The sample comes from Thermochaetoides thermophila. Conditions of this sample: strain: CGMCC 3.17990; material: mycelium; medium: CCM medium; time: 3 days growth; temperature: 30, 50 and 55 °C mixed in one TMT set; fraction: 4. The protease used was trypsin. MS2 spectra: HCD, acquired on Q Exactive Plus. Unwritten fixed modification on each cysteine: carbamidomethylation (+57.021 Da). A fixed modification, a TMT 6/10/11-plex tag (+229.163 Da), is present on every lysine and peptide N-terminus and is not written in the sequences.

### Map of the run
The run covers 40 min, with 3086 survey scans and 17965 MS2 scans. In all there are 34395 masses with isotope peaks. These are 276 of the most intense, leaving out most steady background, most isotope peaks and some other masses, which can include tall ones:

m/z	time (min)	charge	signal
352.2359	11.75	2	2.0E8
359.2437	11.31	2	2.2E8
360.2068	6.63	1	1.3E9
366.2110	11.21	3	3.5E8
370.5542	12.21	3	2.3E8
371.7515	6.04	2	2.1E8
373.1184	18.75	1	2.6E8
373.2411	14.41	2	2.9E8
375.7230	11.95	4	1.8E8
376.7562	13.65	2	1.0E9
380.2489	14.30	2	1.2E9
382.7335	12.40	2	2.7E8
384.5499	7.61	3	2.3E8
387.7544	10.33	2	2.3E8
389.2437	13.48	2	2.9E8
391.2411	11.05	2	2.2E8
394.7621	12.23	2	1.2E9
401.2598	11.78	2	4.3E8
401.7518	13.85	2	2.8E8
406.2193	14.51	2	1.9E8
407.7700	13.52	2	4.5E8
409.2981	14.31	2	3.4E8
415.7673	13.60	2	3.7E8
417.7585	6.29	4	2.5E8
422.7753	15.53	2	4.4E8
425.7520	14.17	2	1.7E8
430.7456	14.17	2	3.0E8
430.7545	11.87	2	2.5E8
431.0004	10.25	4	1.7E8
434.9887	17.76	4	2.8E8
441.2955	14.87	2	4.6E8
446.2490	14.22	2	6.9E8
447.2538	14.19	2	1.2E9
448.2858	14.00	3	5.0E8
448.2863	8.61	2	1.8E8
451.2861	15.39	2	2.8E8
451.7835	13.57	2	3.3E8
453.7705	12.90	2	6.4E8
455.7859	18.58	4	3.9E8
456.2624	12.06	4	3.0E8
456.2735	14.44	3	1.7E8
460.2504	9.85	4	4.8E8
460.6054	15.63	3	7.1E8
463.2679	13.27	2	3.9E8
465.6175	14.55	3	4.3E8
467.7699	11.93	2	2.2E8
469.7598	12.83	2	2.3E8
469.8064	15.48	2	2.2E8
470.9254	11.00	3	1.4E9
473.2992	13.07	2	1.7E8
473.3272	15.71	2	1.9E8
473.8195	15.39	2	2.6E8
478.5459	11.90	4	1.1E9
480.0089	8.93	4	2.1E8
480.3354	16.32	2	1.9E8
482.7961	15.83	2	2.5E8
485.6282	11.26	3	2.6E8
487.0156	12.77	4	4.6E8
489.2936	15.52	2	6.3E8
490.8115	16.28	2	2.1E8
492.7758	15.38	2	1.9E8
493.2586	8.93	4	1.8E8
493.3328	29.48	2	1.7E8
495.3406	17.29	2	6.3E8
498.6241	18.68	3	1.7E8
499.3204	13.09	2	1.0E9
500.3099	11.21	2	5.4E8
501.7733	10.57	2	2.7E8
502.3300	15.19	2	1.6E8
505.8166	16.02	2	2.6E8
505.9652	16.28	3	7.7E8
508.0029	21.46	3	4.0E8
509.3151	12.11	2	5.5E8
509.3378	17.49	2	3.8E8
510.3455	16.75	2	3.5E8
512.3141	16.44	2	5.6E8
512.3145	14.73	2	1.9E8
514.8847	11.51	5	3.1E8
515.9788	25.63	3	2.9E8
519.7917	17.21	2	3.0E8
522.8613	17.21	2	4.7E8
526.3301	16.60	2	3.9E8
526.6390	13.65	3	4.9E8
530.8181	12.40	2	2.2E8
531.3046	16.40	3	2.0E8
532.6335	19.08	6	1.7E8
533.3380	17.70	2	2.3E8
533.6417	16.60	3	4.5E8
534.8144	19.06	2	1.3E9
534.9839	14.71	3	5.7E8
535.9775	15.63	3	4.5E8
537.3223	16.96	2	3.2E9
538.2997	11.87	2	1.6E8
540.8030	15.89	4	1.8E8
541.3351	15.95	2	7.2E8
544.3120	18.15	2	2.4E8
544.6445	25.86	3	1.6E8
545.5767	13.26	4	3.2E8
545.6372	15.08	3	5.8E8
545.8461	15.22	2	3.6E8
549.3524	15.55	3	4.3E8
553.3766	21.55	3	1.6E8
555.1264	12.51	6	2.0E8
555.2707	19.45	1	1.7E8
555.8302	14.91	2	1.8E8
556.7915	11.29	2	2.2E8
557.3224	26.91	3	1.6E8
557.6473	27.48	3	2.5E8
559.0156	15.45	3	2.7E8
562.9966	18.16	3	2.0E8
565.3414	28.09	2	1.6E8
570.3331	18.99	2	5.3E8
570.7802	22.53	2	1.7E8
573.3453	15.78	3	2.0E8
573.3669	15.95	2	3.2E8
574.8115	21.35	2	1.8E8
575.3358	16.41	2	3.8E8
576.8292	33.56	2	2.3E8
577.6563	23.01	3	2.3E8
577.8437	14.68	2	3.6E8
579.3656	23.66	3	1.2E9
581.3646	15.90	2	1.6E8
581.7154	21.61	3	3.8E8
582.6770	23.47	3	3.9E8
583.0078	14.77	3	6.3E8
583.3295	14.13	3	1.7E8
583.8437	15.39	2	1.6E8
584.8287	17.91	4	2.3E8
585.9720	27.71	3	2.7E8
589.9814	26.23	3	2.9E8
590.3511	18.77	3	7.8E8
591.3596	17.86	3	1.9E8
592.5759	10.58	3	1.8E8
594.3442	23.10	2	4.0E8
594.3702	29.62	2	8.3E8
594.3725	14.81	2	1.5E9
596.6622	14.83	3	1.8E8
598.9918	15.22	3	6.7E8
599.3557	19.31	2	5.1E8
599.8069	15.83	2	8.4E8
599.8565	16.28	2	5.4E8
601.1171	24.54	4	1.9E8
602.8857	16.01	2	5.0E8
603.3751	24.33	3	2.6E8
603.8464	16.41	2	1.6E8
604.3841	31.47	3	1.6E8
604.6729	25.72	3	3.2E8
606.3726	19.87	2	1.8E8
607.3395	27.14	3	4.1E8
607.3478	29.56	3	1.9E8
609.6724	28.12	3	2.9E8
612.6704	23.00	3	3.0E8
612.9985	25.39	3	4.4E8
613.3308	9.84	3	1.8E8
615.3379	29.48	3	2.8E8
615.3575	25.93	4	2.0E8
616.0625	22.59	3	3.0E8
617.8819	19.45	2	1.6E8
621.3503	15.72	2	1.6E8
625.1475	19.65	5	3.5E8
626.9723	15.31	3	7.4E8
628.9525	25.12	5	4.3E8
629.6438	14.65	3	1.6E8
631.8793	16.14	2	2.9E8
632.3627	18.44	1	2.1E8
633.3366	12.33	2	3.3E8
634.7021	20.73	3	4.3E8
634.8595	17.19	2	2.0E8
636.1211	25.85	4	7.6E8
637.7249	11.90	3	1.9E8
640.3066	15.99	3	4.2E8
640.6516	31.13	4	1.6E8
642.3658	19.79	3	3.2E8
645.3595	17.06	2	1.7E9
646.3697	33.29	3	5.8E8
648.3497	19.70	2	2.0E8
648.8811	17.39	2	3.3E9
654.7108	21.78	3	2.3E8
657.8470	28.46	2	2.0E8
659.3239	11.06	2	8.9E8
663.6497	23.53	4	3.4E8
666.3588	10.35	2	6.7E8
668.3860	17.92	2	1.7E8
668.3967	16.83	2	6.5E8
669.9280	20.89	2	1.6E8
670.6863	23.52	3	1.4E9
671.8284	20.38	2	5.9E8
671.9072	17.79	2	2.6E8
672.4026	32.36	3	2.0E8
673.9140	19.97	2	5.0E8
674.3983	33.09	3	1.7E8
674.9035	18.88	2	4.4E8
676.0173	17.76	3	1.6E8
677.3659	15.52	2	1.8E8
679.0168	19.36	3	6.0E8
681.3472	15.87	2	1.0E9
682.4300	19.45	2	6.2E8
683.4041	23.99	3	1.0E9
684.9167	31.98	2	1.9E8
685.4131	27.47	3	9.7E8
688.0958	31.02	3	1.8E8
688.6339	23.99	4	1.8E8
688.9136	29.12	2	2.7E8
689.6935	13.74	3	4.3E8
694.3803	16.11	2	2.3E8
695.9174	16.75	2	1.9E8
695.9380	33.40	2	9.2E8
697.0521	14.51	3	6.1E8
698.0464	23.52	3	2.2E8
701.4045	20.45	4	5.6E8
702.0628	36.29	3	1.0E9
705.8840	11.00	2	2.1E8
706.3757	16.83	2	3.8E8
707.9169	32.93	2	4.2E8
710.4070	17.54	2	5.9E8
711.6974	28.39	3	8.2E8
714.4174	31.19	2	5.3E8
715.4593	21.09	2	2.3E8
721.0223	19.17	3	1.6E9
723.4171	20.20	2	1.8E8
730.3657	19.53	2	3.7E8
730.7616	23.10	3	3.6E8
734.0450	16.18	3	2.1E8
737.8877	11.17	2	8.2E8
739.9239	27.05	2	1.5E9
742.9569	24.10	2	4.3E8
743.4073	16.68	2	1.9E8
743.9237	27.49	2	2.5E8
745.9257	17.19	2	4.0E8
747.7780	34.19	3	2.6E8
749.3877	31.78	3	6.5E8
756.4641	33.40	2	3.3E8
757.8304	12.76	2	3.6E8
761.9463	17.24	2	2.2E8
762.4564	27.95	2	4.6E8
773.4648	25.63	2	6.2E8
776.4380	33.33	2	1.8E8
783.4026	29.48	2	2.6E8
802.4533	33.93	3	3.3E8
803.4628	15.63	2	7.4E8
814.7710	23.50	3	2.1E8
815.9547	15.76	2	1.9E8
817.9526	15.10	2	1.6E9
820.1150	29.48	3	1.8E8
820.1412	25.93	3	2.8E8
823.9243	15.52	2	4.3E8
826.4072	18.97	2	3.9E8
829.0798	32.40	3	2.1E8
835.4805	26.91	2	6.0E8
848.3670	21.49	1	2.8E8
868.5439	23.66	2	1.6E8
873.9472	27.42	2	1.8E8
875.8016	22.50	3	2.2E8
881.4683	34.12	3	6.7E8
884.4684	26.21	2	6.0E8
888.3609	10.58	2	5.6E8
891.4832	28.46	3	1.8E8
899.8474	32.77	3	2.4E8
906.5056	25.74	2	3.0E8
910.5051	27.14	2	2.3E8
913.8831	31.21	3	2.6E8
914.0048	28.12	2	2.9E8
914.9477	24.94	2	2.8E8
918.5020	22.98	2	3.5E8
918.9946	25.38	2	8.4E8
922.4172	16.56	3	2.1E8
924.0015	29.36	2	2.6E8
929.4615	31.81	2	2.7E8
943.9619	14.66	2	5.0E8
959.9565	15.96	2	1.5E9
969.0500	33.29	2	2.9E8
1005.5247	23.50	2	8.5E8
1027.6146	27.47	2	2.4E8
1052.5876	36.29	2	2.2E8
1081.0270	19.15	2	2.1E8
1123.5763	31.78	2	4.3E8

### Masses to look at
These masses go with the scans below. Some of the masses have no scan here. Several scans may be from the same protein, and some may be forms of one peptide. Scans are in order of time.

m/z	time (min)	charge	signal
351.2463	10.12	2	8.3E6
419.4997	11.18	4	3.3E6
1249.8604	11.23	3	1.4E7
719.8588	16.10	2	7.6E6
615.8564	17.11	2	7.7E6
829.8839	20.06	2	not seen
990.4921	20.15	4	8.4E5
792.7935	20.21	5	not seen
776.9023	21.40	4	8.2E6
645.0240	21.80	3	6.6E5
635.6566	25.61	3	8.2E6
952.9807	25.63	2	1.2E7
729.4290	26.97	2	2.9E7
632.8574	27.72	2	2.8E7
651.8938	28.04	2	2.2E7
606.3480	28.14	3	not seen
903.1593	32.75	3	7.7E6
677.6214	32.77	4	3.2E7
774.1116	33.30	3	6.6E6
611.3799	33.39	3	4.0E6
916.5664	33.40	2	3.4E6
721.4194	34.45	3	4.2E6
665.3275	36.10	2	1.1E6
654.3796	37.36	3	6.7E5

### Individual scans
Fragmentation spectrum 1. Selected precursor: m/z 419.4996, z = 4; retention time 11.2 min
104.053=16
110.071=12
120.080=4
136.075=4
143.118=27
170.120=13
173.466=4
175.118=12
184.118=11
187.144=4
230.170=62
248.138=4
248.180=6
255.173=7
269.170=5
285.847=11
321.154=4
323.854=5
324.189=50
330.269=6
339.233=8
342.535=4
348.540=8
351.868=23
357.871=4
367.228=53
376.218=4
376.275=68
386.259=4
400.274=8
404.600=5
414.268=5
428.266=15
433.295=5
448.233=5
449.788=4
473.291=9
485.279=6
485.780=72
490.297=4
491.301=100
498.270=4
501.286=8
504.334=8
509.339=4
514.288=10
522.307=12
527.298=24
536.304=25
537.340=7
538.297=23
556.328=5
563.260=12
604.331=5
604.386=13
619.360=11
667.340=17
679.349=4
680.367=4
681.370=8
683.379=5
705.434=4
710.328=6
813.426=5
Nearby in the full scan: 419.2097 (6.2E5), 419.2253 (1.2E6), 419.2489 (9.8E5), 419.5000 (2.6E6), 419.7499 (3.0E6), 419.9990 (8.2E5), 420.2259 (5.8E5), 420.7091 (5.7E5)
Peaks accounted for:
y1 376.275
y2 491.301
y3 604.386
y4 705.434
b1 367.228
b1(2+) 184.118
b2 498.270
b3(2+) 428.266
b3(3+) 285.847
b4(2+) 485.780
b4(3+) 324.189
b5(2+) 536.304
b5(3+) 357.871
y2-H2O 473.291
b5-H2O(2+) 527.298
a1 339.233
internal MKD 604.331
imm. M 104.053
imm. H 110.071
whole tag 230.170
Candidates, best first:
1) HMKDTIDK [very high, 99%]
Source protein: 2,5-diamino-6-ribosylamino-4(3H)-pyrimidinone 5'-phosphate reductase (CTHT_0033310, G0S5K8, Chaetomium thermophilum)

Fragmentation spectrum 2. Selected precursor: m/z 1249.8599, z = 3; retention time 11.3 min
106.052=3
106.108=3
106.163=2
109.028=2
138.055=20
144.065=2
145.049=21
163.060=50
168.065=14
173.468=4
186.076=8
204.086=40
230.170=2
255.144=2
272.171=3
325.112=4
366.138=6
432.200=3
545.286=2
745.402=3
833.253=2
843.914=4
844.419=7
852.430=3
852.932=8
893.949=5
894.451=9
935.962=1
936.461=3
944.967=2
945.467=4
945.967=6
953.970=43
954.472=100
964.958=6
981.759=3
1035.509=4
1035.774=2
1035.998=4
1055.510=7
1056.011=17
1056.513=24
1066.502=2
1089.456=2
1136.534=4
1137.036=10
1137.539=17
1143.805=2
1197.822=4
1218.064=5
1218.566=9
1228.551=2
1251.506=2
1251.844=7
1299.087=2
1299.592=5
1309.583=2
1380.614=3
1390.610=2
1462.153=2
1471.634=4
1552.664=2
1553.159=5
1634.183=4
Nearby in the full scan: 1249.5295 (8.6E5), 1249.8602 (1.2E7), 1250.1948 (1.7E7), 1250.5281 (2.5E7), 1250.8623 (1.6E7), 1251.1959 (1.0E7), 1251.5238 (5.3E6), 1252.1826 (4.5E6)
Peaks accounted for: none
Candidates, best first: no confident match

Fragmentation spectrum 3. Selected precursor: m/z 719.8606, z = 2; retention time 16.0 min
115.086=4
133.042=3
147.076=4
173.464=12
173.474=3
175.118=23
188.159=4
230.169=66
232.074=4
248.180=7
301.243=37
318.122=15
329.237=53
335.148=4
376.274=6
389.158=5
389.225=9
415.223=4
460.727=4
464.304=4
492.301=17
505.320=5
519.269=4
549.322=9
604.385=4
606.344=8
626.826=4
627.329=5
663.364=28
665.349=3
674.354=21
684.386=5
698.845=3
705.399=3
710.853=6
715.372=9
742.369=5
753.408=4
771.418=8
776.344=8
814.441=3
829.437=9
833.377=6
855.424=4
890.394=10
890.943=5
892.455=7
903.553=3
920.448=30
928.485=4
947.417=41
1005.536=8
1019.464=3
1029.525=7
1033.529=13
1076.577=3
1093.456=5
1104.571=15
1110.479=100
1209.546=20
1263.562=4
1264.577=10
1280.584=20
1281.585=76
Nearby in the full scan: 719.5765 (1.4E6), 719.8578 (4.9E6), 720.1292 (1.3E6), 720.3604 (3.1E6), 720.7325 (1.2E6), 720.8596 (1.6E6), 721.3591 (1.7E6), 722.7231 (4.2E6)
Peaks accounted for:
y1 175.118
y2 335.148
y4 519.269
y7 833.377
y8 890.394
y9 947.417
y10 1110.479
b1 329.237
b2 492.301
b3 549.322
b4 606.344
b5 663.364
b7 920.448
b8 1033.529
b9 1104.571
y2-NH3 318.122
y3-NH3 389.158
y10-NH3 1093.456
a1 301.243
a2 464.304
a7 892.455
a8 1005.536
a9 1076.577
prec-H2O(2+) 710.853
internal AC 232.074
imm. C(cam) 133.042
whole tag 230.169
Candidates, best first:
1) VYGGGPCLACR [very high, 99%]
Source protein: Uncharacterized protein (CTHT_0040450, G0S9Z6, Chaetomium thermophilum)

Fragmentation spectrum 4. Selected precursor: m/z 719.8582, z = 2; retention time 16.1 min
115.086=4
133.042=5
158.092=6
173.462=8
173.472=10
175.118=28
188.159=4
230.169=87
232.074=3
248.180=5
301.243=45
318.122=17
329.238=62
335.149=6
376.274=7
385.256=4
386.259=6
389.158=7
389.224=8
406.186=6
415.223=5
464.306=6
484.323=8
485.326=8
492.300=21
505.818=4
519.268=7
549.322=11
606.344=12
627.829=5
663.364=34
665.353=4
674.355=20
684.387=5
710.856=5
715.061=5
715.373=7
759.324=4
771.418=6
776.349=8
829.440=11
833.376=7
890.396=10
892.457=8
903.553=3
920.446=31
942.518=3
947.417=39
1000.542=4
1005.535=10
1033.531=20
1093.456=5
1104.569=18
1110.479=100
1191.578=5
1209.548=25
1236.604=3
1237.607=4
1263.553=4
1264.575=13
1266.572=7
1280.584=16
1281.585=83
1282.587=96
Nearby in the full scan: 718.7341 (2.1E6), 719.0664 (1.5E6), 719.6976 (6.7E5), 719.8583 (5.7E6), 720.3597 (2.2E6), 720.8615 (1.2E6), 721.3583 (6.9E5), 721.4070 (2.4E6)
Same precursor as scan 3 and at about the same time. Shared peaks include scan 3's b9, y1, y2, y4, y7, y8, y9 and y10.
Peaks accounted for:
y1 175.118
y2 335.149
y3 406.186
y4 519.268
y6 776.349
y7 833.376
y8 890.396
y9 947.417
y10 1110.479
b1 329.238
b2 492.300
b3 549.322
b4 606.344
b5 663.364
b7 920.446
b8 1033.531
b9 1104.569
y1-NH3 158.092
y2-NH3 318.122
y3-NH3 389.158
y6-NH3 759.324
y10-NH3 1093.456
a1 301.243
a2 464.306
a7 892.457
a8 1005.535
prec-H2O(2+) 710.856
internal AC 232.074
imm. C(cam) 133.042
whole tag 230.169
Candidates, best first:
1) VYGGGPCLACR [very high, 99%]
Source protein: Uncharacterized protein (CTHT_0040450, G0S9Z6, Chaetomium thermophilum)

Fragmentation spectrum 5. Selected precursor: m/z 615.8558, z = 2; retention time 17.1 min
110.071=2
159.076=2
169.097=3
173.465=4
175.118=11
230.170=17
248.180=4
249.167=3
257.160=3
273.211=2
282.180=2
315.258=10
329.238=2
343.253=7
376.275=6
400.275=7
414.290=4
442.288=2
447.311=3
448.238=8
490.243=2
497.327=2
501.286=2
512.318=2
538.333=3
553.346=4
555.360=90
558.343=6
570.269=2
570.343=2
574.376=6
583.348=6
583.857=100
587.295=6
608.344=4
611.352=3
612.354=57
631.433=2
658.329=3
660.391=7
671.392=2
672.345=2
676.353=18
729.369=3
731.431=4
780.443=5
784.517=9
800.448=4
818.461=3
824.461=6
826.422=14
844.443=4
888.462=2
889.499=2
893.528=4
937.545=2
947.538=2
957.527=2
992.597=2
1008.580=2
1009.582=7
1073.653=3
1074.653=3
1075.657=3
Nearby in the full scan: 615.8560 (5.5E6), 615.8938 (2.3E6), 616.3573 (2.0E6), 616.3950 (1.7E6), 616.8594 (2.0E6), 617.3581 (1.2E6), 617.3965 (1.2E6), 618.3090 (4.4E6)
Peaks accounted for:
y1 175.118
y5 555.360
y8 888.462
b1 343.253
b2 414.290
b4 676.353
b6 844.443
b7 957.527
y2-NH3 257.160
y5-NH3 538.333
y8-CH4SO 824.461
b3-CH4SO 497.327
b4-CH4SO 612.354
b6-CH4SO 780.443
b7-CH4SO 893.528
b8-CH4SO 992.597
a1 315.258
prec-CH4SO(2+) 583.857
internal PAL 282.180
whole tag 230.170
Candidates, best first:
1) IAM[+15.9949]DPALVR [very high, 99%]
Source protein: NADH-ubiquinone oxidoreductase B15 subunit (CTHT_0024350, G0S5C8, Chaetomium thermophilum)

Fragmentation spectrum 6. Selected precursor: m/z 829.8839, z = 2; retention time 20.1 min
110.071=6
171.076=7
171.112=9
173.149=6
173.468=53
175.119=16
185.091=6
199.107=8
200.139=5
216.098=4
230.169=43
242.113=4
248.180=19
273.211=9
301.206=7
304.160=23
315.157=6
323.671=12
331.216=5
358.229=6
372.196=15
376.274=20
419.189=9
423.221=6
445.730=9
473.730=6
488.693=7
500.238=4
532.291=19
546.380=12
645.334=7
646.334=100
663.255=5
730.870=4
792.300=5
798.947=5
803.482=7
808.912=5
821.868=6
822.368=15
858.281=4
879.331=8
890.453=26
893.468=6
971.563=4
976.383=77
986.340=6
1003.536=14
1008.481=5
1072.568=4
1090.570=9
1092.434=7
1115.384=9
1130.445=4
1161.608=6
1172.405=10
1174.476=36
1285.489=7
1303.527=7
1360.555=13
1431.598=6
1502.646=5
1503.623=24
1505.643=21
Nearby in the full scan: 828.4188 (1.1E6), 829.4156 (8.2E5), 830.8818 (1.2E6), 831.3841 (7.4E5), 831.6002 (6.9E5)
Peaks accounted for: none
Candidates, best first: no peptide assigned

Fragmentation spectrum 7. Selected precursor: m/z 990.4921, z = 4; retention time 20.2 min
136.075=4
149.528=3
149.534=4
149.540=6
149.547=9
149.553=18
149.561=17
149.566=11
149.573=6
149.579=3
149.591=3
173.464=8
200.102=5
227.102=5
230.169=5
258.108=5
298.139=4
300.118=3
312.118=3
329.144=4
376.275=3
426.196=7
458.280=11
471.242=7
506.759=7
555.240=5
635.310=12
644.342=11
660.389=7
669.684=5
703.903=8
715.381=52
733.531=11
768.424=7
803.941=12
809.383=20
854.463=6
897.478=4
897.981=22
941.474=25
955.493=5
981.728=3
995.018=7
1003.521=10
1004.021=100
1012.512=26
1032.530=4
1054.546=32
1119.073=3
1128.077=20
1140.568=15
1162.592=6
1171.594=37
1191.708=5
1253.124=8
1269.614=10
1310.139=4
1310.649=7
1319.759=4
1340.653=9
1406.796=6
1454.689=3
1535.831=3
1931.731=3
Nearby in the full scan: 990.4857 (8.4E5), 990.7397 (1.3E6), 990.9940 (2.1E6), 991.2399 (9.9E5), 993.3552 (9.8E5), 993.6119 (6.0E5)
Peaks accounted for:
y1 376.275
y2 733.531
y6 1191.708
y8 1319.759
y8(2+) 660.389
y9 1406.796
y9(2+) 703.903
y10 1535.831
y10(2+) 768.424
y11(2+) 803.941
y12(2+) 854.463
y13(2+) 897.981
y14(2+) 955.493
y15(2+) 1004.021
y15(3+) 669.684
y16(2+) 1054.546
y17(2+) 1128.077
y18(2+) 1171.594
y19(2+) 1253.124
y20(2+) 1310.139
b2 458.280
b4 644.342
b5 715.381
b7 941.474
b8 1012.512
b9 1140.568
b10 1269.614
b11 1340.653
b12 1454.689
y15-H2O(2+) 995.018
y17-H2O(2+) 1119.073
y18-H2O(2+) 1162.592
internal AQ 200.102
internal PE 227.102
internal QE 258.108
internal EAP 298.139
internal PDS 300.118
internal EAQ 329.144
internal PEAQ 426.196
internal PEAQE 555.240
imm. Y 136.075
whole tag 230.169
y20(2+) iso1 1310.649
Candidates, best first:
1) LN[+0.9840]GEAPEAQEANYSFTPDSTAESGASQQDKK [very high, 98%]
Source protein: Threo-3-hydroxyaspartate ammonia-lyase-like protein (CTHT_0051690, G0SDG4, Chaetomium thermophilum)

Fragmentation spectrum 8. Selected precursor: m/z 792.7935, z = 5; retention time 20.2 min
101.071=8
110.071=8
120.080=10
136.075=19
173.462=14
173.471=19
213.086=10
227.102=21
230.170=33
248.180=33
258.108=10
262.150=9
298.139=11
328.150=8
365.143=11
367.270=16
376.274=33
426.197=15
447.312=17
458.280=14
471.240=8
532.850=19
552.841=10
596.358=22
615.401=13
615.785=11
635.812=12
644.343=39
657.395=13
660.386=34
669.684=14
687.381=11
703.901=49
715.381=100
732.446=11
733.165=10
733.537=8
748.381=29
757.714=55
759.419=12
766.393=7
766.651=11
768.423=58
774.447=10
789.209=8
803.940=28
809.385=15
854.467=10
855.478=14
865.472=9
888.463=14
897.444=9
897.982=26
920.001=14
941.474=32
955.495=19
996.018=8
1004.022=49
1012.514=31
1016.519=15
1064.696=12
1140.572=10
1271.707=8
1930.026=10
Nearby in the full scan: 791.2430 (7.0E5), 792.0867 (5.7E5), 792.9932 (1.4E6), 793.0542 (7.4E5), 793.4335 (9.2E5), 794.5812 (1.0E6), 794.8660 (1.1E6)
Peaks accounted for:
y1 376.274
y2 733.537
y2(2+) 367.270
y5(2+) 552.841
y6(2+) 596.358
y8(2+) 660.386
y9(2+) 703.901
y10(2+) 768.423
y11(2+) 803.940
y12(2+) 854.467
y13(2+) 897.982
y14(2+) 955.495
y15(2+) 1004.022
y15(3+) 669.684
y21(3+) 897.444
b2 458.280
b4 644.343
b5 715.381
b7 941.474
b8 1012.514
b9 1140.572
y10-H2O(2+) 759.419
internal PD 213.086
internal PE 227.102
internal QE 258.108
internal EAP 298.139
internal NYS 365.143
internal PEAQ 426.197
imm. Q 101.071
imm. F 120.080
imm. Y 136.075
whole tag 230.170
Candidates, best first:
1) LN[+0.9840]GEAPEAQEANYSFTPDSTAESGASQQDKK as its M+1 isotope [high, 90%]
Source protein: Threo-3-hydroxyaspartate ammonia-lyase-like protein (CTHT_0051690, G0SDG4, Chaetomium thermophilum)

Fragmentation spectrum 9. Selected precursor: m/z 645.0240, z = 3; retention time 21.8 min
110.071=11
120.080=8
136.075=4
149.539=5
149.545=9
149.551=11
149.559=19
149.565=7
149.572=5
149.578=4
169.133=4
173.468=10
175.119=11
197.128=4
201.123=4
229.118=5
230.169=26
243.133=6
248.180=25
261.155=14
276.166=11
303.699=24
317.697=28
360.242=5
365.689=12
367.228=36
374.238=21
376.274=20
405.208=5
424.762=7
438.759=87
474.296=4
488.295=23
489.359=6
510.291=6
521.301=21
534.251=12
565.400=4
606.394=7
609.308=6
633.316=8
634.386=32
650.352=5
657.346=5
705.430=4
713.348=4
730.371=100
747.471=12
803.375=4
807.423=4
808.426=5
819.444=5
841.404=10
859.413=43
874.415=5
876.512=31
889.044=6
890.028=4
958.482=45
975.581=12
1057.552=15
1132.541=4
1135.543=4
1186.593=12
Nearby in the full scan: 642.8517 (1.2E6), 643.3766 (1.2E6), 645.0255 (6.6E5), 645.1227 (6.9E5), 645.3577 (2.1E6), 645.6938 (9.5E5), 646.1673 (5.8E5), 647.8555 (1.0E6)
Peaks accounted for:
y1 175.119
y2 276.166
y3 405.208
y4 534.251
y5 633.316
y6 730.371
y6(2+) 365.689
y7 859.413
y8 958.482
y9 1057.552
y10 1186.593
b1 367.228
b3 521.301
b3(2+) 261.155
b4 634.386
b4(2+) 317.697
b5 747.471
b5(2+) 374.238
b6 876.512
b6(2+) 438.759
b7 975.581
b7(2+) 488.295
y6-NH3 713.348
y7-H2O 841.404
a4 606.394
internal PV-CO 169.133
internal PV 197.128
internal EV-CO 201.123
internal EV 229.118
internal LE 243.133
internal PGILE 510.291
imm. H 110.071
whole tag 230.169
Candidates, best first:
1) HPGILEVVEPVEETR [very high, 99%]
Source protein: Protein kinase domain-containing protein (CTHT_0042880, G0SAN2, Chaetomium thermophilum)

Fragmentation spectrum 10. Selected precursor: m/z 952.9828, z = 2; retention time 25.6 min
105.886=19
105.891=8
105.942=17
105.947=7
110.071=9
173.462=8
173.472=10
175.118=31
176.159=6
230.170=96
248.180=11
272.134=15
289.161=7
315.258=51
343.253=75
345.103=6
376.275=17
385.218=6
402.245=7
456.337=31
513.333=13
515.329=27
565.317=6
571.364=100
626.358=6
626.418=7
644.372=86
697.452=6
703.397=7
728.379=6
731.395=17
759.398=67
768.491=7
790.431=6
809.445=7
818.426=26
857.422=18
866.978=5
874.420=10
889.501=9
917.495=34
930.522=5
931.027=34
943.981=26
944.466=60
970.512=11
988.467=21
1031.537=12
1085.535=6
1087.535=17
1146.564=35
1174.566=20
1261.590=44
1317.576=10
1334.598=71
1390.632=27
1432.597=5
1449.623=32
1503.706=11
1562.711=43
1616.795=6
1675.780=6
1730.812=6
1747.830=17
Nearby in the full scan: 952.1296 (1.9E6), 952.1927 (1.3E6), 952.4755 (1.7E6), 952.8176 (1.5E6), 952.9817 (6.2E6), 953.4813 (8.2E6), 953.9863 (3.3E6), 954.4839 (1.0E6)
Peaks accounted for:
y1 175.118
y2 289.161
y3 402.245
y4 515.329
y5 644.372
y6 759.398
y7 874.420
y8 988.467
y9 1087.535
y10 1174.566
y11 1334.598
y12 1449.623
y13 1562.711
b1 343.253
b2 456.337
b3 571.364
b4 731.395
b5 818.426
b6 917.495
b7 1031.537
b8 1146.564
b9 1261.590
b10 1390.632
b11 1503.706
b12 1616.795
y2-NH3 272.134
y3-NH3 385.218
y5-H2O 626.358
y11-NH3 1317.576
y12-NH3 1432.597
a1 315.258
a4 703.397
a5 790.431
a6 889.501
prec-H2O(2+) 943.981
prec-NH3(2+) 944.466
internal NDD 345.103
whole tag 230.170
Candidates, best first:
1) ILDCSVNDDELLNR [very high, 99%]
Source protein: 2,5-diamino-6-ribosylamino-4(3H)-pyrimidinone 5'-phosphate reductase (CTHT_0033310, G0S5K8, Chaetomium thermophilum)

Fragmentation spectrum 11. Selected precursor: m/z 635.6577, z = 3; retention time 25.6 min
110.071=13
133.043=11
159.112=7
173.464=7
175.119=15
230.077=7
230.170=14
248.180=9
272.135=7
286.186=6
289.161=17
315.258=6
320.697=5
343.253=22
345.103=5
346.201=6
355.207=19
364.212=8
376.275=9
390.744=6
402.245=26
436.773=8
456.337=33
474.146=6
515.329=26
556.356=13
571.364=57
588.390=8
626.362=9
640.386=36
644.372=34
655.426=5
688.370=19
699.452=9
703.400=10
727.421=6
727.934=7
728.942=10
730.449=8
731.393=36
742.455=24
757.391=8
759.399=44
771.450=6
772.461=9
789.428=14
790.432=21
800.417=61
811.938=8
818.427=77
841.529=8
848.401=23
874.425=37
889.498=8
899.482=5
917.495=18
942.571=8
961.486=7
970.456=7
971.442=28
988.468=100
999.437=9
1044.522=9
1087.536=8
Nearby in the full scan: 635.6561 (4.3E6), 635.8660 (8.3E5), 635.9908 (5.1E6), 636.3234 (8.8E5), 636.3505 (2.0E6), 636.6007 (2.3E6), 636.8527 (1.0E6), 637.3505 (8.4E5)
Same neutral mass as scan 10, in a different charge state and at about the same time. Recurring here: scan 10's y2, y3, y4, y5, y6, y7, y8 and y9.
Peaks accounted for:
y1 175.119
y2 289.161
y3 402.245
y4 515.329
y5 644.372
y6 759.399
y7 874.425
y8 988.468
y9 1087.536
b1 343.253
b2 456.337
b3 571.364
b4 731.393
b5 818.427
b6 917.495
y2-NH3 272.135
y5-H2O 626.362
y8-H2O 970.456
y8-NH3 971.442
b5-H2O 800.417
b6-H2O 899.482
a1 315.258
a4 703.400
a5 790.432
a6 889.498
internal ND 230.077
internal NDD 345.103
internal NDDE 474.146
imm. C(cam) 133.043
whole tag 230.170
Candidates, best first:
1) ILDCSVNDDELLNR [very high, 99%]
Source protein: 2,5-diamino-6-ribosylamino-4(3H)-pyrimidinone 5'-phosphate reductase (CTHT_0033310, G0S5K8, Chaetomium thermophilum)

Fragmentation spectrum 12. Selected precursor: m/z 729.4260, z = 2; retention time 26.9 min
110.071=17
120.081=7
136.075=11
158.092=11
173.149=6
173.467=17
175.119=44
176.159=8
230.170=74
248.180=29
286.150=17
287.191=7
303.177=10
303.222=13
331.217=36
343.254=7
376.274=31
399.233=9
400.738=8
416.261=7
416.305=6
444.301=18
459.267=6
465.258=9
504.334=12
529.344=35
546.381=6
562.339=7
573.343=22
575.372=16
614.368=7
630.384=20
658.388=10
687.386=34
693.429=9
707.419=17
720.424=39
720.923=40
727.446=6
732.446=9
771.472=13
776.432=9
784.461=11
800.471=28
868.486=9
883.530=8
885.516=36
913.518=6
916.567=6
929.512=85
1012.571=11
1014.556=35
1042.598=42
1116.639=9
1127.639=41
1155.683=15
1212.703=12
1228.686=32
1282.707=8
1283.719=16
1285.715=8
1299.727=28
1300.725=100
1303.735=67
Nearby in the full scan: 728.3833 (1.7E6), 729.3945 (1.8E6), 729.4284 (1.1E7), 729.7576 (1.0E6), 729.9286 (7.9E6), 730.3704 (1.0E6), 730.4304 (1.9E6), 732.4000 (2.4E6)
Peaks accounted for:
y1 175.119
y3 303.177
y4 416.261
y5 529.344
y6 658.388
y7 771.472
y8 885.516
y9 1014.556
y10 1127.639
b1 331.217
b2 444.301
b3 573.343
b4 687.386
b5 800.471
b6 929.512
b7 1042.598
b8 1155.683
b9 1212.703
y1-NH3 158.092
y3-NH3 286.150
y4-NH3 399.233
y8-NH3 868.486
a1 303.222
a2 416.305
prec-H2O(2+) 720.424
whole tag 230.170
prec-H2O(2+) iso1 720.923
Candidates, best first:
1) TIENLELLGAR [very high, 99%]
Source protein: 2,5-diamino-6-ribosylamino-4(3H)-pyrimidinone 5'-phosphate reductase (CTHT_0033310, G0S5K8, Chaetomium thermophilum)

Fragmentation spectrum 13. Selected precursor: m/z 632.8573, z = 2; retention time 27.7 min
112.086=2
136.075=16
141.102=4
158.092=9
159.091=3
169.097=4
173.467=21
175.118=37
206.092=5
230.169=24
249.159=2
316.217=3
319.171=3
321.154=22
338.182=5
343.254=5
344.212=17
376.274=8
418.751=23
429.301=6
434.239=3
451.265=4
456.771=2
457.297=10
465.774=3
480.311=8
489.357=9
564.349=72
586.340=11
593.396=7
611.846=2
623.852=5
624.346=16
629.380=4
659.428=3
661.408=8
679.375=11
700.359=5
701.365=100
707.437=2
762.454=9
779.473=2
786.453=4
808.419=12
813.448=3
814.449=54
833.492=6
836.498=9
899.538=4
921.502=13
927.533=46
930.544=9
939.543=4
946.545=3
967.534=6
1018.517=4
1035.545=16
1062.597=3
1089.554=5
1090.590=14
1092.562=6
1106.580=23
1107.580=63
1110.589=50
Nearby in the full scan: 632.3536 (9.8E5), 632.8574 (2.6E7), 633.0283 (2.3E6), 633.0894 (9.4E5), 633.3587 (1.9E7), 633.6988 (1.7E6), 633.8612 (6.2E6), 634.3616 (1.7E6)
Peaks accounted for:
y1 175.118
y2 338.182
y3 451.265
y4 564.349
y5 679.375
y6 808.419
y7 921.502
b1 344.212
b2 457.297
b3 586.340
b4 701.365
b5 814.449
b6 927.533
b7 1090.590
y1-NH3 158.092
y2-NH3 321.154
y3-NH3 434.239
a1 316.217
a2 429.301
a5 786.453
a6 899.538
a7 1062.597
prec-H2O(2+) 623.852
prec-NH3(2+) 624.346
imm. R-NH3 112.086
imm. Y 136.075
whole tag 230.169
Candidates, best first:
1) NIEDLLYR [very high, 99%]
Source protein: Protein transport protein SEC22 (CTHT_0028250, G0S7I4, Chaetomium thermophilum)

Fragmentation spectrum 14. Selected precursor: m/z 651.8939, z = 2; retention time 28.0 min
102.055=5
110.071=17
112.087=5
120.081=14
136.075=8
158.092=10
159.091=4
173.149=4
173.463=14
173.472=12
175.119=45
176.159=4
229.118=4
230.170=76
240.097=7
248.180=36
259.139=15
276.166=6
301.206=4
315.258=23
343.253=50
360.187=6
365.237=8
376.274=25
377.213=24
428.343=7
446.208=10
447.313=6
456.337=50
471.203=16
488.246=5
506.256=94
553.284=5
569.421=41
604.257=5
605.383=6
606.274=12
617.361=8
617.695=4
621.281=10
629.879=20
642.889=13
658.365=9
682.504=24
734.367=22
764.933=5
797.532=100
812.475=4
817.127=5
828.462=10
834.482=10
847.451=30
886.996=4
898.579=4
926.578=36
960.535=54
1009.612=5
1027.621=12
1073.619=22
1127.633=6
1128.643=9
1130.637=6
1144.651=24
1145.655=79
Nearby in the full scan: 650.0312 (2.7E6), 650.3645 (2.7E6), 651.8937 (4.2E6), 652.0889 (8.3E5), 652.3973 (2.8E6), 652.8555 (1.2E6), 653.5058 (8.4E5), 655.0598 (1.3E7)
Peaks accounted for:
y1 175.119
y2 276.166
y3 377.213
y4 506.256
y5 621.281
y6 734.367
y7 847.451
y8 960.535
b1 343.253
b2 456.337
b3 569.421
b4 682.504
b5 797.532
b6 926.578
b7 1027.621
y1-NH3 158.092
y2-NH3 259.139
y3-NH3 360.187
y4-H2O 488.246
y5-NH3 604.257
b7-H2O 1009.612
a1 315.258
a2 428.343
a6 898.579
prec-H2O(2+) 642.889
internal LD 229.118
imm. E 102.055
imm. R-NH3 112.087
whole tag 230.170
Candidates, best first:
1) LLILDETTR [very high, 99%]
Source protein: 2,5-diamino-6-ribosylamino-4(3H)-pyrimidinone 5'-phosphate reductase (CTHT_0033310, G0S5K8, Chaetomium thermophilum)

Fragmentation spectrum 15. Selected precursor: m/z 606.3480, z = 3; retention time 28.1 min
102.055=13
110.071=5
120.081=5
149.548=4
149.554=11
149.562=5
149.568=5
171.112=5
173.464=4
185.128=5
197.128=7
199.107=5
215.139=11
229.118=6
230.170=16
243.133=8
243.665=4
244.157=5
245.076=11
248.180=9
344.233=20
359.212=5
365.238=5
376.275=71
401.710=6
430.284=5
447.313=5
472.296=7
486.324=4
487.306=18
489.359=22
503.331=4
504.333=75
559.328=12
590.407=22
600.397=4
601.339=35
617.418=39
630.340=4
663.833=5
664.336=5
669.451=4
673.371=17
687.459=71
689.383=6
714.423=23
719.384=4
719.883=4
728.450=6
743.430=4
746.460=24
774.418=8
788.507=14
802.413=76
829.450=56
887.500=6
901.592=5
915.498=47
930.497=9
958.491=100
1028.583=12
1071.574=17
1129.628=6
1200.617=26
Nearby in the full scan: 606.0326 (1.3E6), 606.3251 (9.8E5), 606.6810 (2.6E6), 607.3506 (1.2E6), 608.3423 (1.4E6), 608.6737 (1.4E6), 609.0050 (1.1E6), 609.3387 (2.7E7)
Peaks accounted for:
y1 376.275
y2 504.333
y3 617.418
y4 746.460
y9(2+) 673.371
b1 359.212
b2 472.296
b3 601.339
b4 714.423
b5 829.450
b6 958.491
b7 1071.574
b8 1200.617
y2-H2O 486.324
y2-NH3 487.306
y2-NH3(2+) 244.157
y3-NH3 600.397
y4-H2O 728.450
a6 930.497
internal IE-CO 215.139
internal ID 229.118
internal IE 243.133
internal DE 245.076
imm. E 102.055
whole tag 230.170
Candidates, best first:
1) EIEIDELEIQK [very high, 99%]
Source protein: Protein kinase domain-containing protein (CTHT_0042880, G0SAN2, Chaetomium thermophilum)

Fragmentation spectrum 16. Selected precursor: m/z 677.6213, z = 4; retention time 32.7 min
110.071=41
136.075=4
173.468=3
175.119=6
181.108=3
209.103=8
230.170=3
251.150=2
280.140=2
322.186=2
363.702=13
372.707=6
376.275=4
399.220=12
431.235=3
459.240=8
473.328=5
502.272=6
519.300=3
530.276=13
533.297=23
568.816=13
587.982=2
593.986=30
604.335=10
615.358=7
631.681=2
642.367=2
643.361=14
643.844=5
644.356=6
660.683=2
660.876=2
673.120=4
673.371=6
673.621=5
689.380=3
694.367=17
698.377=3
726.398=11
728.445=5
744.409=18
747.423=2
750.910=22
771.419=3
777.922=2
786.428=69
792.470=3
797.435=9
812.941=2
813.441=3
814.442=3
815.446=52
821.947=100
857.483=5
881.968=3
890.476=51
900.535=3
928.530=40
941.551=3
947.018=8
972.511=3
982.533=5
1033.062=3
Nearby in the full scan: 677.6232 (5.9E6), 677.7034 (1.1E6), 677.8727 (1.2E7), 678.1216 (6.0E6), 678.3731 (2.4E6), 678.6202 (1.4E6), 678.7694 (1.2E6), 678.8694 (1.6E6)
Peaks accounted for:
y1 175.119
y4 431.235
y5 502.272
y6 615.358
y7 728.445
y8 857.483
y9 972.511
y12(2+) 643.844
y13(2+) 694.367
y14(2+) 750.910
y15(2+) 786.428
y16(2+) 821.947
y17(2+) 890.476
y17(3+) 593.986
y18(2+) 947.018
y18(3+) 631.681
y19(2+) 982.533
y20(2+) 1033.062
b2 459.240
b3 530.276
b4 643.361
b5 744.409
b6 815.446
b7 928.530
b8(2+) 533.297
b9(2+) 568.816
b10(2+) 604.335
b11(2+) 660.876
b17(3+) 660.683
b18(3+) 698.377
y15-NH3(2+) 777.922
y16-H2O(2+) 812.941
y17-NH3(2+) 881.968
b5-H2O 726.398
b6-H2O 797.435
a7 900.535
prec-H2O(4+) 673.120
prec-NH3(4+) 673.371
internal HA-CO 181.108
internal HA 209.103
internal IH 251.150
internal HAA 280.140
internal AIH 322.186
imm. H 110.071
whole tag 230.170
prec-NH3(4+) iso1 673.621
y16-H2O(2+) iso1 813.441
Candidates, best first:
1) NDALTAIHAALTASRDEILAANAR [very high, 99%]
Source protein: glutamate-5-semialdehyde dehydrogenase (CTHT_0051500, G0SDE5, Chaetomium thermophilum)

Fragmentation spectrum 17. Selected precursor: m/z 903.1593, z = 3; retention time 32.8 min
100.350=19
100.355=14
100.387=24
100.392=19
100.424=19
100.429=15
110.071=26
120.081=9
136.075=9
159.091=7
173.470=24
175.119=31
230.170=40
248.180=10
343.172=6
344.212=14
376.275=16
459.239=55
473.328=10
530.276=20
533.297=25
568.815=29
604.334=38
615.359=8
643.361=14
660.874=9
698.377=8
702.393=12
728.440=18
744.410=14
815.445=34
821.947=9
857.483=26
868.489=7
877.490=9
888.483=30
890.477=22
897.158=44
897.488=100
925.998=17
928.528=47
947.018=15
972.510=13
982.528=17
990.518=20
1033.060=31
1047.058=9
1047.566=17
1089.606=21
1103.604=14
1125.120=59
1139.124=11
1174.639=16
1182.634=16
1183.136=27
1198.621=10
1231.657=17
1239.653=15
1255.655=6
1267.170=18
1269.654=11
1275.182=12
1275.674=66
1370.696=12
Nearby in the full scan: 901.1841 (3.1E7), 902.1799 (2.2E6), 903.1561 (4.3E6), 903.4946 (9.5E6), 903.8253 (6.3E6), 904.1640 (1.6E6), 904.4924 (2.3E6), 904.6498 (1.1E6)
Same neutral mass as scan 16, at another charge and at about the same time. Recurring here: that scan's y7, y8, y9, y16(2+), y17(2+), y18(2+), y19(2+) and y20(2+).
Peaks accounted for:
y1 175.119
y6 615.359
y7 728.440
y8 857.483
y9 972.510
y16(2+) 821.947
y17(2+) 890.477
y18(2+) 947.018
y19(2+) 982.528
y20(2+) 1033.060
y21(2+) 1089.606
y22(2+) 1125.120
y23(2+) 1182.634
b1 344.212
b2 459.239
b3 530.276
b4 643.361
b5 744.410
b6 815.445
b7 928.528
b8(2+) 533.297
b9(2+) 568.815
b10(2+) 604.334
b11(2+) 660.874
b15(2+) 868.489
b16(2+) 925.998
b17(2+) 990.518
b18(2+) 1047.058
b19(2+) 1103.604
b20(2+) 1139.124
b21(2+) 1174.639
b22(2+) 1231.657
b23(2+) 1267.170
y3-NH3 343.172
y11-NH3 1198.621
y12-NH3 1269.654
y13-NH3 1370.696
b12-H2O(2+) 702.393
prec-H2O(3+) 897.158
prec-NH3(3+) 897.488
imm. H 110.071
whole tag 230.170
b18(2+) iso1 1047.566
y23(2+) iso1 1183.136
Candidates, best first:
1) NDALTAIHAALTASRDEILAANAR [very high, 99%]
Source protein: glutamate-5-semialdehyde dehydrogenase (CTHT_0051500, G0SDE5, Chaetomium thermophilum)

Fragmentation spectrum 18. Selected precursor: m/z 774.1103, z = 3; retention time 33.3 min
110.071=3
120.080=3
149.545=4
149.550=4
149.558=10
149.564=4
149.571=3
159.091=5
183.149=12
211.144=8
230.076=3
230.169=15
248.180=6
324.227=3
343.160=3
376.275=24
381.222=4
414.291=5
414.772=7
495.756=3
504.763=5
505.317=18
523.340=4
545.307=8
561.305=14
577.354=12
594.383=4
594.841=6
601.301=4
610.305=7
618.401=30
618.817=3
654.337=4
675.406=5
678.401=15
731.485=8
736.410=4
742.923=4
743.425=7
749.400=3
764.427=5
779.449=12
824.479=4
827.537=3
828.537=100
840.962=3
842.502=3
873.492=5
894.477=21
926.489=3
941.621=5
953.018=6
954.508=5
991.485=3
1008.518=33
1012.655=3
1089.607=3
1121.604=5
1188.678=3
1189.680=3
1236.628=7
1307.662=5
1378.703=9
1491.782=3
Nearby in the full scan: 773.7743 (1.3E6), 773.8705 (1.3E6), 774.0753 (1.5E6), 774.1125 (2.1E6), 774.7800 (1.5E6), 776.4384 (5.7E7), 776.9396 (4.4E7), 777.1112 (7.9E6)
Peaks accounted for:
y1 376.275
y2 505.317
y3 618.401
y4 731.485
y5 828.537
y5(2+) 414.772
y6 941.621
y7 1012.655
b2 414.291
b3 577.354
b4 678.401
b5 779.449
b6 894.477
b7 1008.518
b8 1121.604
b9 1236.628
b10 1307.662
b11 1378.703
b12 1491.782
b7-NH3 991.485
internal LP-CO 183.149
internal LP 211.144
internal DN 230.076
internal LPI 324.227
internal DNI 343.160
whole tag 230.169
Candidates, best first:
1) LAYTTDNIDAALPILEK as its M+1 isotope [very high, 99%]
Source protein: COP9 signalosome complex subunit 3 N-terminal helical repeats domain-containing protein (CTHT_0051750, G0SDH0, Chaetomium thermophilum)

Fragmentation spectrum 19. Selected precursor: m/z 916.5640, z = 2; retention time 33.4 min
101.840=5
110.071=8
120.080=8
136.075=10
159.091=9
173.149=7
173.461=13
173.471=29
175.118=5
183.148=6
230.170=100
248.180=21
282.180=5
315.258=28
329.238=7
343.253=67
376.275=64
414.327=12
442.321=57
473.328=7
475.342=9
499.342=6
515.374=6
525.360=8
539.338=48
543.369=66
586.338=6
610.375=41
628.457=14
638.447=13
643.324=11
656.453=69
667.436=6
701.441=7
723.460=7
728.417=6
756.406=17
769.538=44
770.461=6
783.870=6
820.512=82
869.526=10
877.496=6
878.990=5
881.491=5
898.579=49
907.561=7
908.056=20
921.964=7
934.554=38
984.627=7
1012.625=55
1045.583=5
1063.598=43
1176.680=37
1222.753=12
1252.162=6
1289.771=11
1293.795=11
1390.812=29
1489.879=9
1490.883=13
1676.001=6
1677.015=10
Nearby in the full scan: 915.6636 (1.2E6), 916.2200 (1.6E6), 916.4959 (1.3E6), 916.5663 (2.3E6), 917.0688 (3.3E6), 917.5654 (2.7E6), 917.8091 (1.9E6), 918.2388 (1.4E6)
Peaks accounted for:
y1 376.275
y2 539.338
y3 610.375
y4 723.460
y5 820.512
y6 934.554
y7 1063.598
y8 1176.680
y9 1289.771
y10 1390.812
y11 1489.879
b1 343.253
b2 442.321
b3 543.369
b4 656.453
b5 769.538
b6 898.579
b7 1012.625
b9 1222.753
b10 1293.795
b3-H2O 525.360
b4-H2O 638.447
a1 315.258
a2 414.327
a3 515.374
a4 628.457
a7 984.627
prec-H2O(2+) 907.561
prec-NH3(2+) 908.056
internal PLA 282.180
imm. Y 136.075
whole tag 230.170
y11 iso1 1490.883
Candidates, best first:
1) LVTIIQ[+0.9840]NPLAYK [very high, 99%]
Source protein: Putative ribosomal protein (CTHT_0026460, G0S6J7, Chaetomium thermophilum)

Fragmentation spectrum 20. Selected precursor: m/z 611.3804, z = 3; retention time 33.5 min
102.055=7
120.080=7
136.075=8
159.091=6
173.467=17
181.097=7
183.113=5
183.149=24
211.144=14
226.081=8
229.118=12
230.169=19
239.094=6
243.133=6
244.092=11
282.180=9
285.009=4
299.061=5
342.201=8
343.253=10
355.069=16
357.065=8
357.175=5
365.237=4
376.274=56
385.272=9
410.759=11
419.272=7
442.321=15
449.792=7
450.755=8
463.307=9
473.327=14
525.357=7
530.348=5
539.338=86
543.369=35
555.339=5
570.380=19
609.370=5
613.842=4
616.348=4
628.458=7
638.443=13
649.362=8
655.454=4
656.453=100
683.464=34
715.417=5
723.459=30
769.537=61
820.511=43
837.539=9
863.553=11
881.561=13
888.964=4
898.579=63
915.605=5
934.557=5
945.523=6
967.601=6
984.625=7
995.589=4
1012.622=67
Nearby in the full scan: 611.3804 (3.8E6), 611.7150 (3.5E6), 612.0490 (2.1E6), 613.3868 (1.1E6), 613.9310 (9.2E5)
The same neutral mass as scan 19, in a different charge state and at about the same time. The peaks in common include that scan's b5, b6, b7, y1, y2, y4, y5 and y6.
Peaks accounted for:
y1 376.274
y2 539.338
y4 723.459
y5 820.511
y5(2+) 410.759
y6 934.557
b1 343.253
b2 442.321
b3 543.369
b4 656.453
b5 769.537
b6 898.579
b7 1012.622
b3-H2O 525.357
b4-H2O 638.443
b7-NH3 995.589
a4 628.458
a7 984.625
internal PL-CO 183.149
internal PL 211.144
internal IQ[+0.9840] 243.133
internal Q[+0.9840]N 244.092
internal PLA 282.180
internal IQ[+0.9840]N 357.175
imm. Y 136.075
whole tag 230.169
Candidates, best first:
1) LVTIIQ[+0.9840]NPLAYK [very high, 99%]
Source protein: Putative ribosomal protein (CTHT_0026460, G0S6J7, Chaetomium thermophilum)

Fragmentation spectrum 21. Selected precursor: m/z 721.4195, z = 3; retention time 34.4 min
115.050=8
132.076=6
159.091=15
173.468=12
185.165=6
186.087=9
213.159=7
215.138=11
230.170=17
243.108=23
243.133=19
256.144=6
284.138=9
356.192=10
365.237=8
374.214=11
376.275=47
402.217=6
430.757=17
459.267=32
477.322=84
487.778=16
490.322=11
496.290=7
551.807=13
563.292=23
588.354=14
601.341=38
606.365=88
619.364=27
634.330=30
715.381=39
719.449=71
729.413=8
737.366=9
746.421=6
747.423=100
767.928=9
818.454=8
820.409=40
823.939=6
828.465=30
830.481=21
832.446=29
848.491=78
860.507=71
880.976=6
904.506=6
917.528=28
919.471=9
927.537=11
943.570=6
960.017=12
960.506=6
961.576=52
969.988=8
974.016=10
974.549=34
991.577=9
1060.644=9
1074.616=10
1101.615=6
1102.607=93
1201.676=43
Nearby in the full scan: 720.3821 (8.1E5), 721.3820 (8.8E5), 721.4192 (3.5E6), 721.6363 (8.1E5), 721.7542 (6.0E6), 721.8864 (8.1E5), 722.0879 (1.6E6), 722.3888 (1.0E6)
Peaks accounted for:
y1 376.275
y2 477.322
y3 606.365
y4 719.449
y5 848.491
y6 961.576
y7 1060.644
b2 490.322
b3 619.364
b4 747.423
b5 860.507
b6 917.528
b7 974.549
b8 1102.607
b9 1201.676
y3-H2O 588.354
y5-H2O 830.481
y6-H2O 943.570
b4-H2O 729.413
a8 1074.616
internal GG 115.050
internal VI-CO 185.165
internal GQ 186.087
internal VI 213.159
internal LE-CO 215.138
internal GGQ 243.108
internal LE 243.133
internal QLGG 356.192
whole tag 230.170
Candidates, best first:
1) FLEQLGGQVIELETK [very high, 99%]
Source protein: 2,5-diamino-6-ribosylamino-4(3H)-pyrimidinone 5'-phosphate reductase (CTHT_0033310, G0S5K8, Chaetomium thermophilum)

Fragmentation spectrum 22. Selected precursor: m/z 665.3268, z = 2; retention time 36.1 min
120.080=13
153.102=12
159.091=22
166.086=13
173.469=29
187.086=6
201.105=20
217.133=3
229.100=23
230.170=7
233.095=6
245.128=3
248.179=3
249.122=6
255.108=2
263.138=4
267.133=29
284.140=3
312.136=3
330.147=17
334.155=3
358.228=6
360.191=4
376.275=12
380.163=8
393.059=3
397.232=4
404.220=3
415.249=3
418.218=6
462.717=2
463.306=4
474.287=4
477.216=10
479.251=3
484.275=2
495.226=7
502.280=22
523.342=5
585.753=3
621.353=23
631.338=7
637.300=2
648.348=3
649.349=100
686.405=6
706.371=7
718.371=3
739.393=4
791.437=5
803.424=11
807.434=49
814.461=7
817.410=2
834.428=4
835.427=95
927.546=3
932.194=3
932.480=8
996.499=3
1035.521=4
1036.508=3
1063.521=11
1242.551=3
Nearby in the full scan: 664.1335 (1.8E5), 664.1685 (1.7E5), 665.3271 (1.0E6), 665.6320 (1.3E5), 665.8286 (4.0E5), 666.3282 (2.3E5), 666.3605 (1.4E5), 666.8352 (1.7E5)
Peaks accounted for:
y1 166.086
y2 267.133
y4 495.226
b1 358.228
b2 415.249
b3 502.280
b4 649.349
b5 835.427
b6 932.480
b7 1063.521
y2-H2O 249.122
y3-H2O 380.163
y4-H2O 477.216
b3-H2O 484.275
b4-H2O 631.338
b5-H2O 817.410
a3 474.287
a4 621.353
a5 807.434
a7 1035.521
internal PM-CO 201.105
internal PM 229.100
internal MT 233.095
internal WP 284.140
internal PMT-H2O 312.136
internal PMT 330.147
internal FW 334.155
imm. F 120.080
imm. W 159.091
whole tag 230.170
Candidates, best first:
1) QGSFWPMTF [very high, 99%]
Source protein: NADH-ubiquinone oxidoreductase-like protein (CTHT_0046020, G0S9I6, Chaetomium thermophilum)

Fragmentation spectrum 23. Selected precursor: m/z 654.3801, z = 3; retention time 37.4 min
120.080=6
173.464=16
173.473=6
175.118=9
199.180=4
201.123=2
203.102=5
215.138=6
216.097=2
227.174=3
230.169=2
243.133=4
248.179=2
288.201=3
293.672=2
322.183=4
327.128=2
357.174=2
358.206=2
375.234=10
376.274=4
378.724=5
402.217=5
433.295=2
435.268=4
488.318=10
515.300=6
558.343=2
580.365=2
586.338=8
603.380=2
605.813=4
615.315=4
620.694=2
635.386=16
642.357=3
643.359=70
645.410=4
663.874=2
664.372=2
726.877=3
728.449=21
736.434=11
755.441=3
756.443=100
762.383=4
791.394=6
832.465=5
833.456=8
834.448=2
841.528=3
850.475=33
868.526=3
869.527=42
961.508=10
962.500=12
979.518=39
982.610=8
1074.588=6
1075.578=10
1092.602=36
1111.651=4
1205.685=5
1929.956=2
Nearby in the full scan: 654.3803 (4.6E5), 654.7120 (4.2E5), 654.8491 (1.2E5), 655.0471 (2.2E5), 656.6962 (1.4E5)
Peaks accounted for:
y1 175.118
y2 288.201
y3 375.234
y4 488.318
y5 635.386
y6 736.434
y7 850.475
y8 979.518
y9 1092.602
y10 1205.685
b2 402.217
b3 515.300
b4 586.338
b5 643.359
b6 756.443
b7 869.527
b8 982.610
b9 1111.651
y3-NH3 358.206
y7-H2O 832.465
y7-NH3 833.456
y8-H2O 961.508
y8-NH3 962.500
y9-H2O 1074.588
y9-NH3 1075.578
a4 558.343
a6 728.449
a7 841.528
internal LI-CO 199.180
internal LS 201.123
internal LE-CO 215.138
internal NT 216.097
internal LI 227.174
internal LE 243.133
internal LEN 357.174
imm. F 120.080
whole tag 230.169
Candidates, best first:
1) GDIAGLILENTFLSIR [very high, 99%]
Source protein: Serine aminopeptidase S33 domain-containing protein (CTHT_0056750, G0SCC7, Chaetomium thermophilum)

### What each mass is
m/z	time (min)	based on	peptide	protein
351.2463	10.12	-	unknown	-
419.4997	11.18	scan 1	HMKDTIDK	2,5-diamino-6-ribosylamino-4(3H)-pyrimidinone 5'-phosphate reductase (G0S5K8)
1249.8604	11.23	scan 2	unknown	-
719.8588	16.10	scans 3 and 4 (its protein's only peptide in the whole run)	VYGGGPCLACR	Uncharacterized protein (G0S9Z6) (rests on one peptide)
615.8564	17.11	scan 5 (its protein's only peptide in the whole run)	IAM[+15.9949]DPALVR	NADH-ubiquinone oxidoreductase B15 subunit (G0S5C8) (rests on one peptide)
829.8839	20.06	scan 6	unknown	-
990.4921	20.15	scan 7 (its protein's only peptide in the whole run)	LN[+0.9840]GEAPEAQEANYSFTPDSTAESGASQQDKK	Threo-3-hydroxyaspartate ammonia-lyase-like protein (G0SDG4) (rests on one peptide)
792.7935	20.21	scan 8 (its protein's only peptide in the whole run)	LN[+0.9840]GEAPEAQEANYSFTPDSTAESGASQQDKK as its M+1 isotope	Threo-3-hydroxyaspartate ammonia-lyase-like protein (G0SDG4) (rests on one peptide)
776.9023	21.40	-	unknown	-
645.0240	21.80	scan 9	HPGILEVVEPVEETR	Protein kinase domain-containing protein (G0SAN2)
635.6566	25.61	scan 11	ILDCSVNDDELLNR	2,5-diamino-6-ribosylamino-4(3H)-pyrimidinone 5'-phosphate reductase (G0S5K8)
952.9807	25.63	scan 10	ILDCSVNDDELLNR	2,5-diamino-6-ribosylamino-4(3H)-pyrimidinone 5'-phosphate reductase (G0S5K8)
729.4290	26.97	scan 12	TIENLELLGAR	2,5-diamino-6-ribosylamino-4(3H)-pyrimidinone 5'-phosphate reductase (G0S5K8)
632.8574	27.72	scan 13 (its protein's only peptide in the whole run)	NIEDLLYR	Protein transport protein SEC22 (G0S7I4) (rests on one peptide)
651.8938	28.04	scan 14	LLILDETTR	2,5-diamino-6-ribosylamino-4(3H)-pyrimidinone 5'-phosphate reductase (G0S5K8)
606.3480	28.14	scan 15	EIEIDELEIQK	Protein kinase domain-containing protein (G0SAN2)
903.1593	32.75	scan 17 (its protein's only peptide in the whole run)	NDALTAIHAALTASRDEILAANAR	glutamate-5-semialdehyde dehydrogenase (G0SDE5) (rests on one peptide)
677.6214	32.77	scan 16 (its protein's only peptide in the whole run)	NDALTAIHAALTASRDEILAANAR	glutamate-5-semialdehyde dehydrogenase (G0SDE5) (rests on one peptide)
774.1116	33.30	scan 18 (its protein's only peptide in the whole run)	LAYTTDNIDAALPILEK as its M+1 isotope	COP9 signalosome complex subunit 3 N-terminal helical repeats domain-containing protein (G0SDH0) (rests on one peptide)
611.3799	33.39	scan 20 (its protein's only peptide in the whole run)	LVTIIQ[+0.9840]NPLAYK	Putative ribosomal protein (G0S6J7) (rests on one peptide)
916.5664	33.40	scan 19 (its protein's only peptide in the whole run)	LVTIIQ[+0.9840]NPLAYK	Putative ribosomal protein (G0S6J7) (rests on one peptide)
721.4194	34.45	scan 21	FLEQLGGQVIELETK	2,5-diamino-6-ribosylamino-4(3H)-pyrimidinone 5'-phosphate reductase (G0S5K8)
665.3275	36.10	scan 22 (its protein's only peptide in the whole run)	QGSFWPMTF	NADH-ubiquinone oxidoreductase-like protein (G0S9I6) (rests on one peptide)
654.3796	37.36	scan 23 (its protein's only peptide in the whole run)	GDIAGLILENTFLSIR	Serine aminopeptidase S33 domain-containing protein (G0SCC7) (rests on one peptide)

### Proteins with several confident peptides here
- Scans 1, 10, 11, 12, 14 and 21: 5 peptides of 2,5-diamino-6-ribosylamino-4(3H)-pyrimidinone 5'-phosphate reductase (CTHT_0033310, G0S5K8, Chaetomium thermophilum). These scans cover residues 192-206, 421-429, 431-444, 696-703 and 850-860 of its 1122 residues.
- Scans 9 and 15: 2 peptides of Protein kinase domain-containing protein (CTHT_0042880, G0SAN2, Chaetomium thermophilum). These scans cover residues 94-108 and 158-168 of its 1030 residues.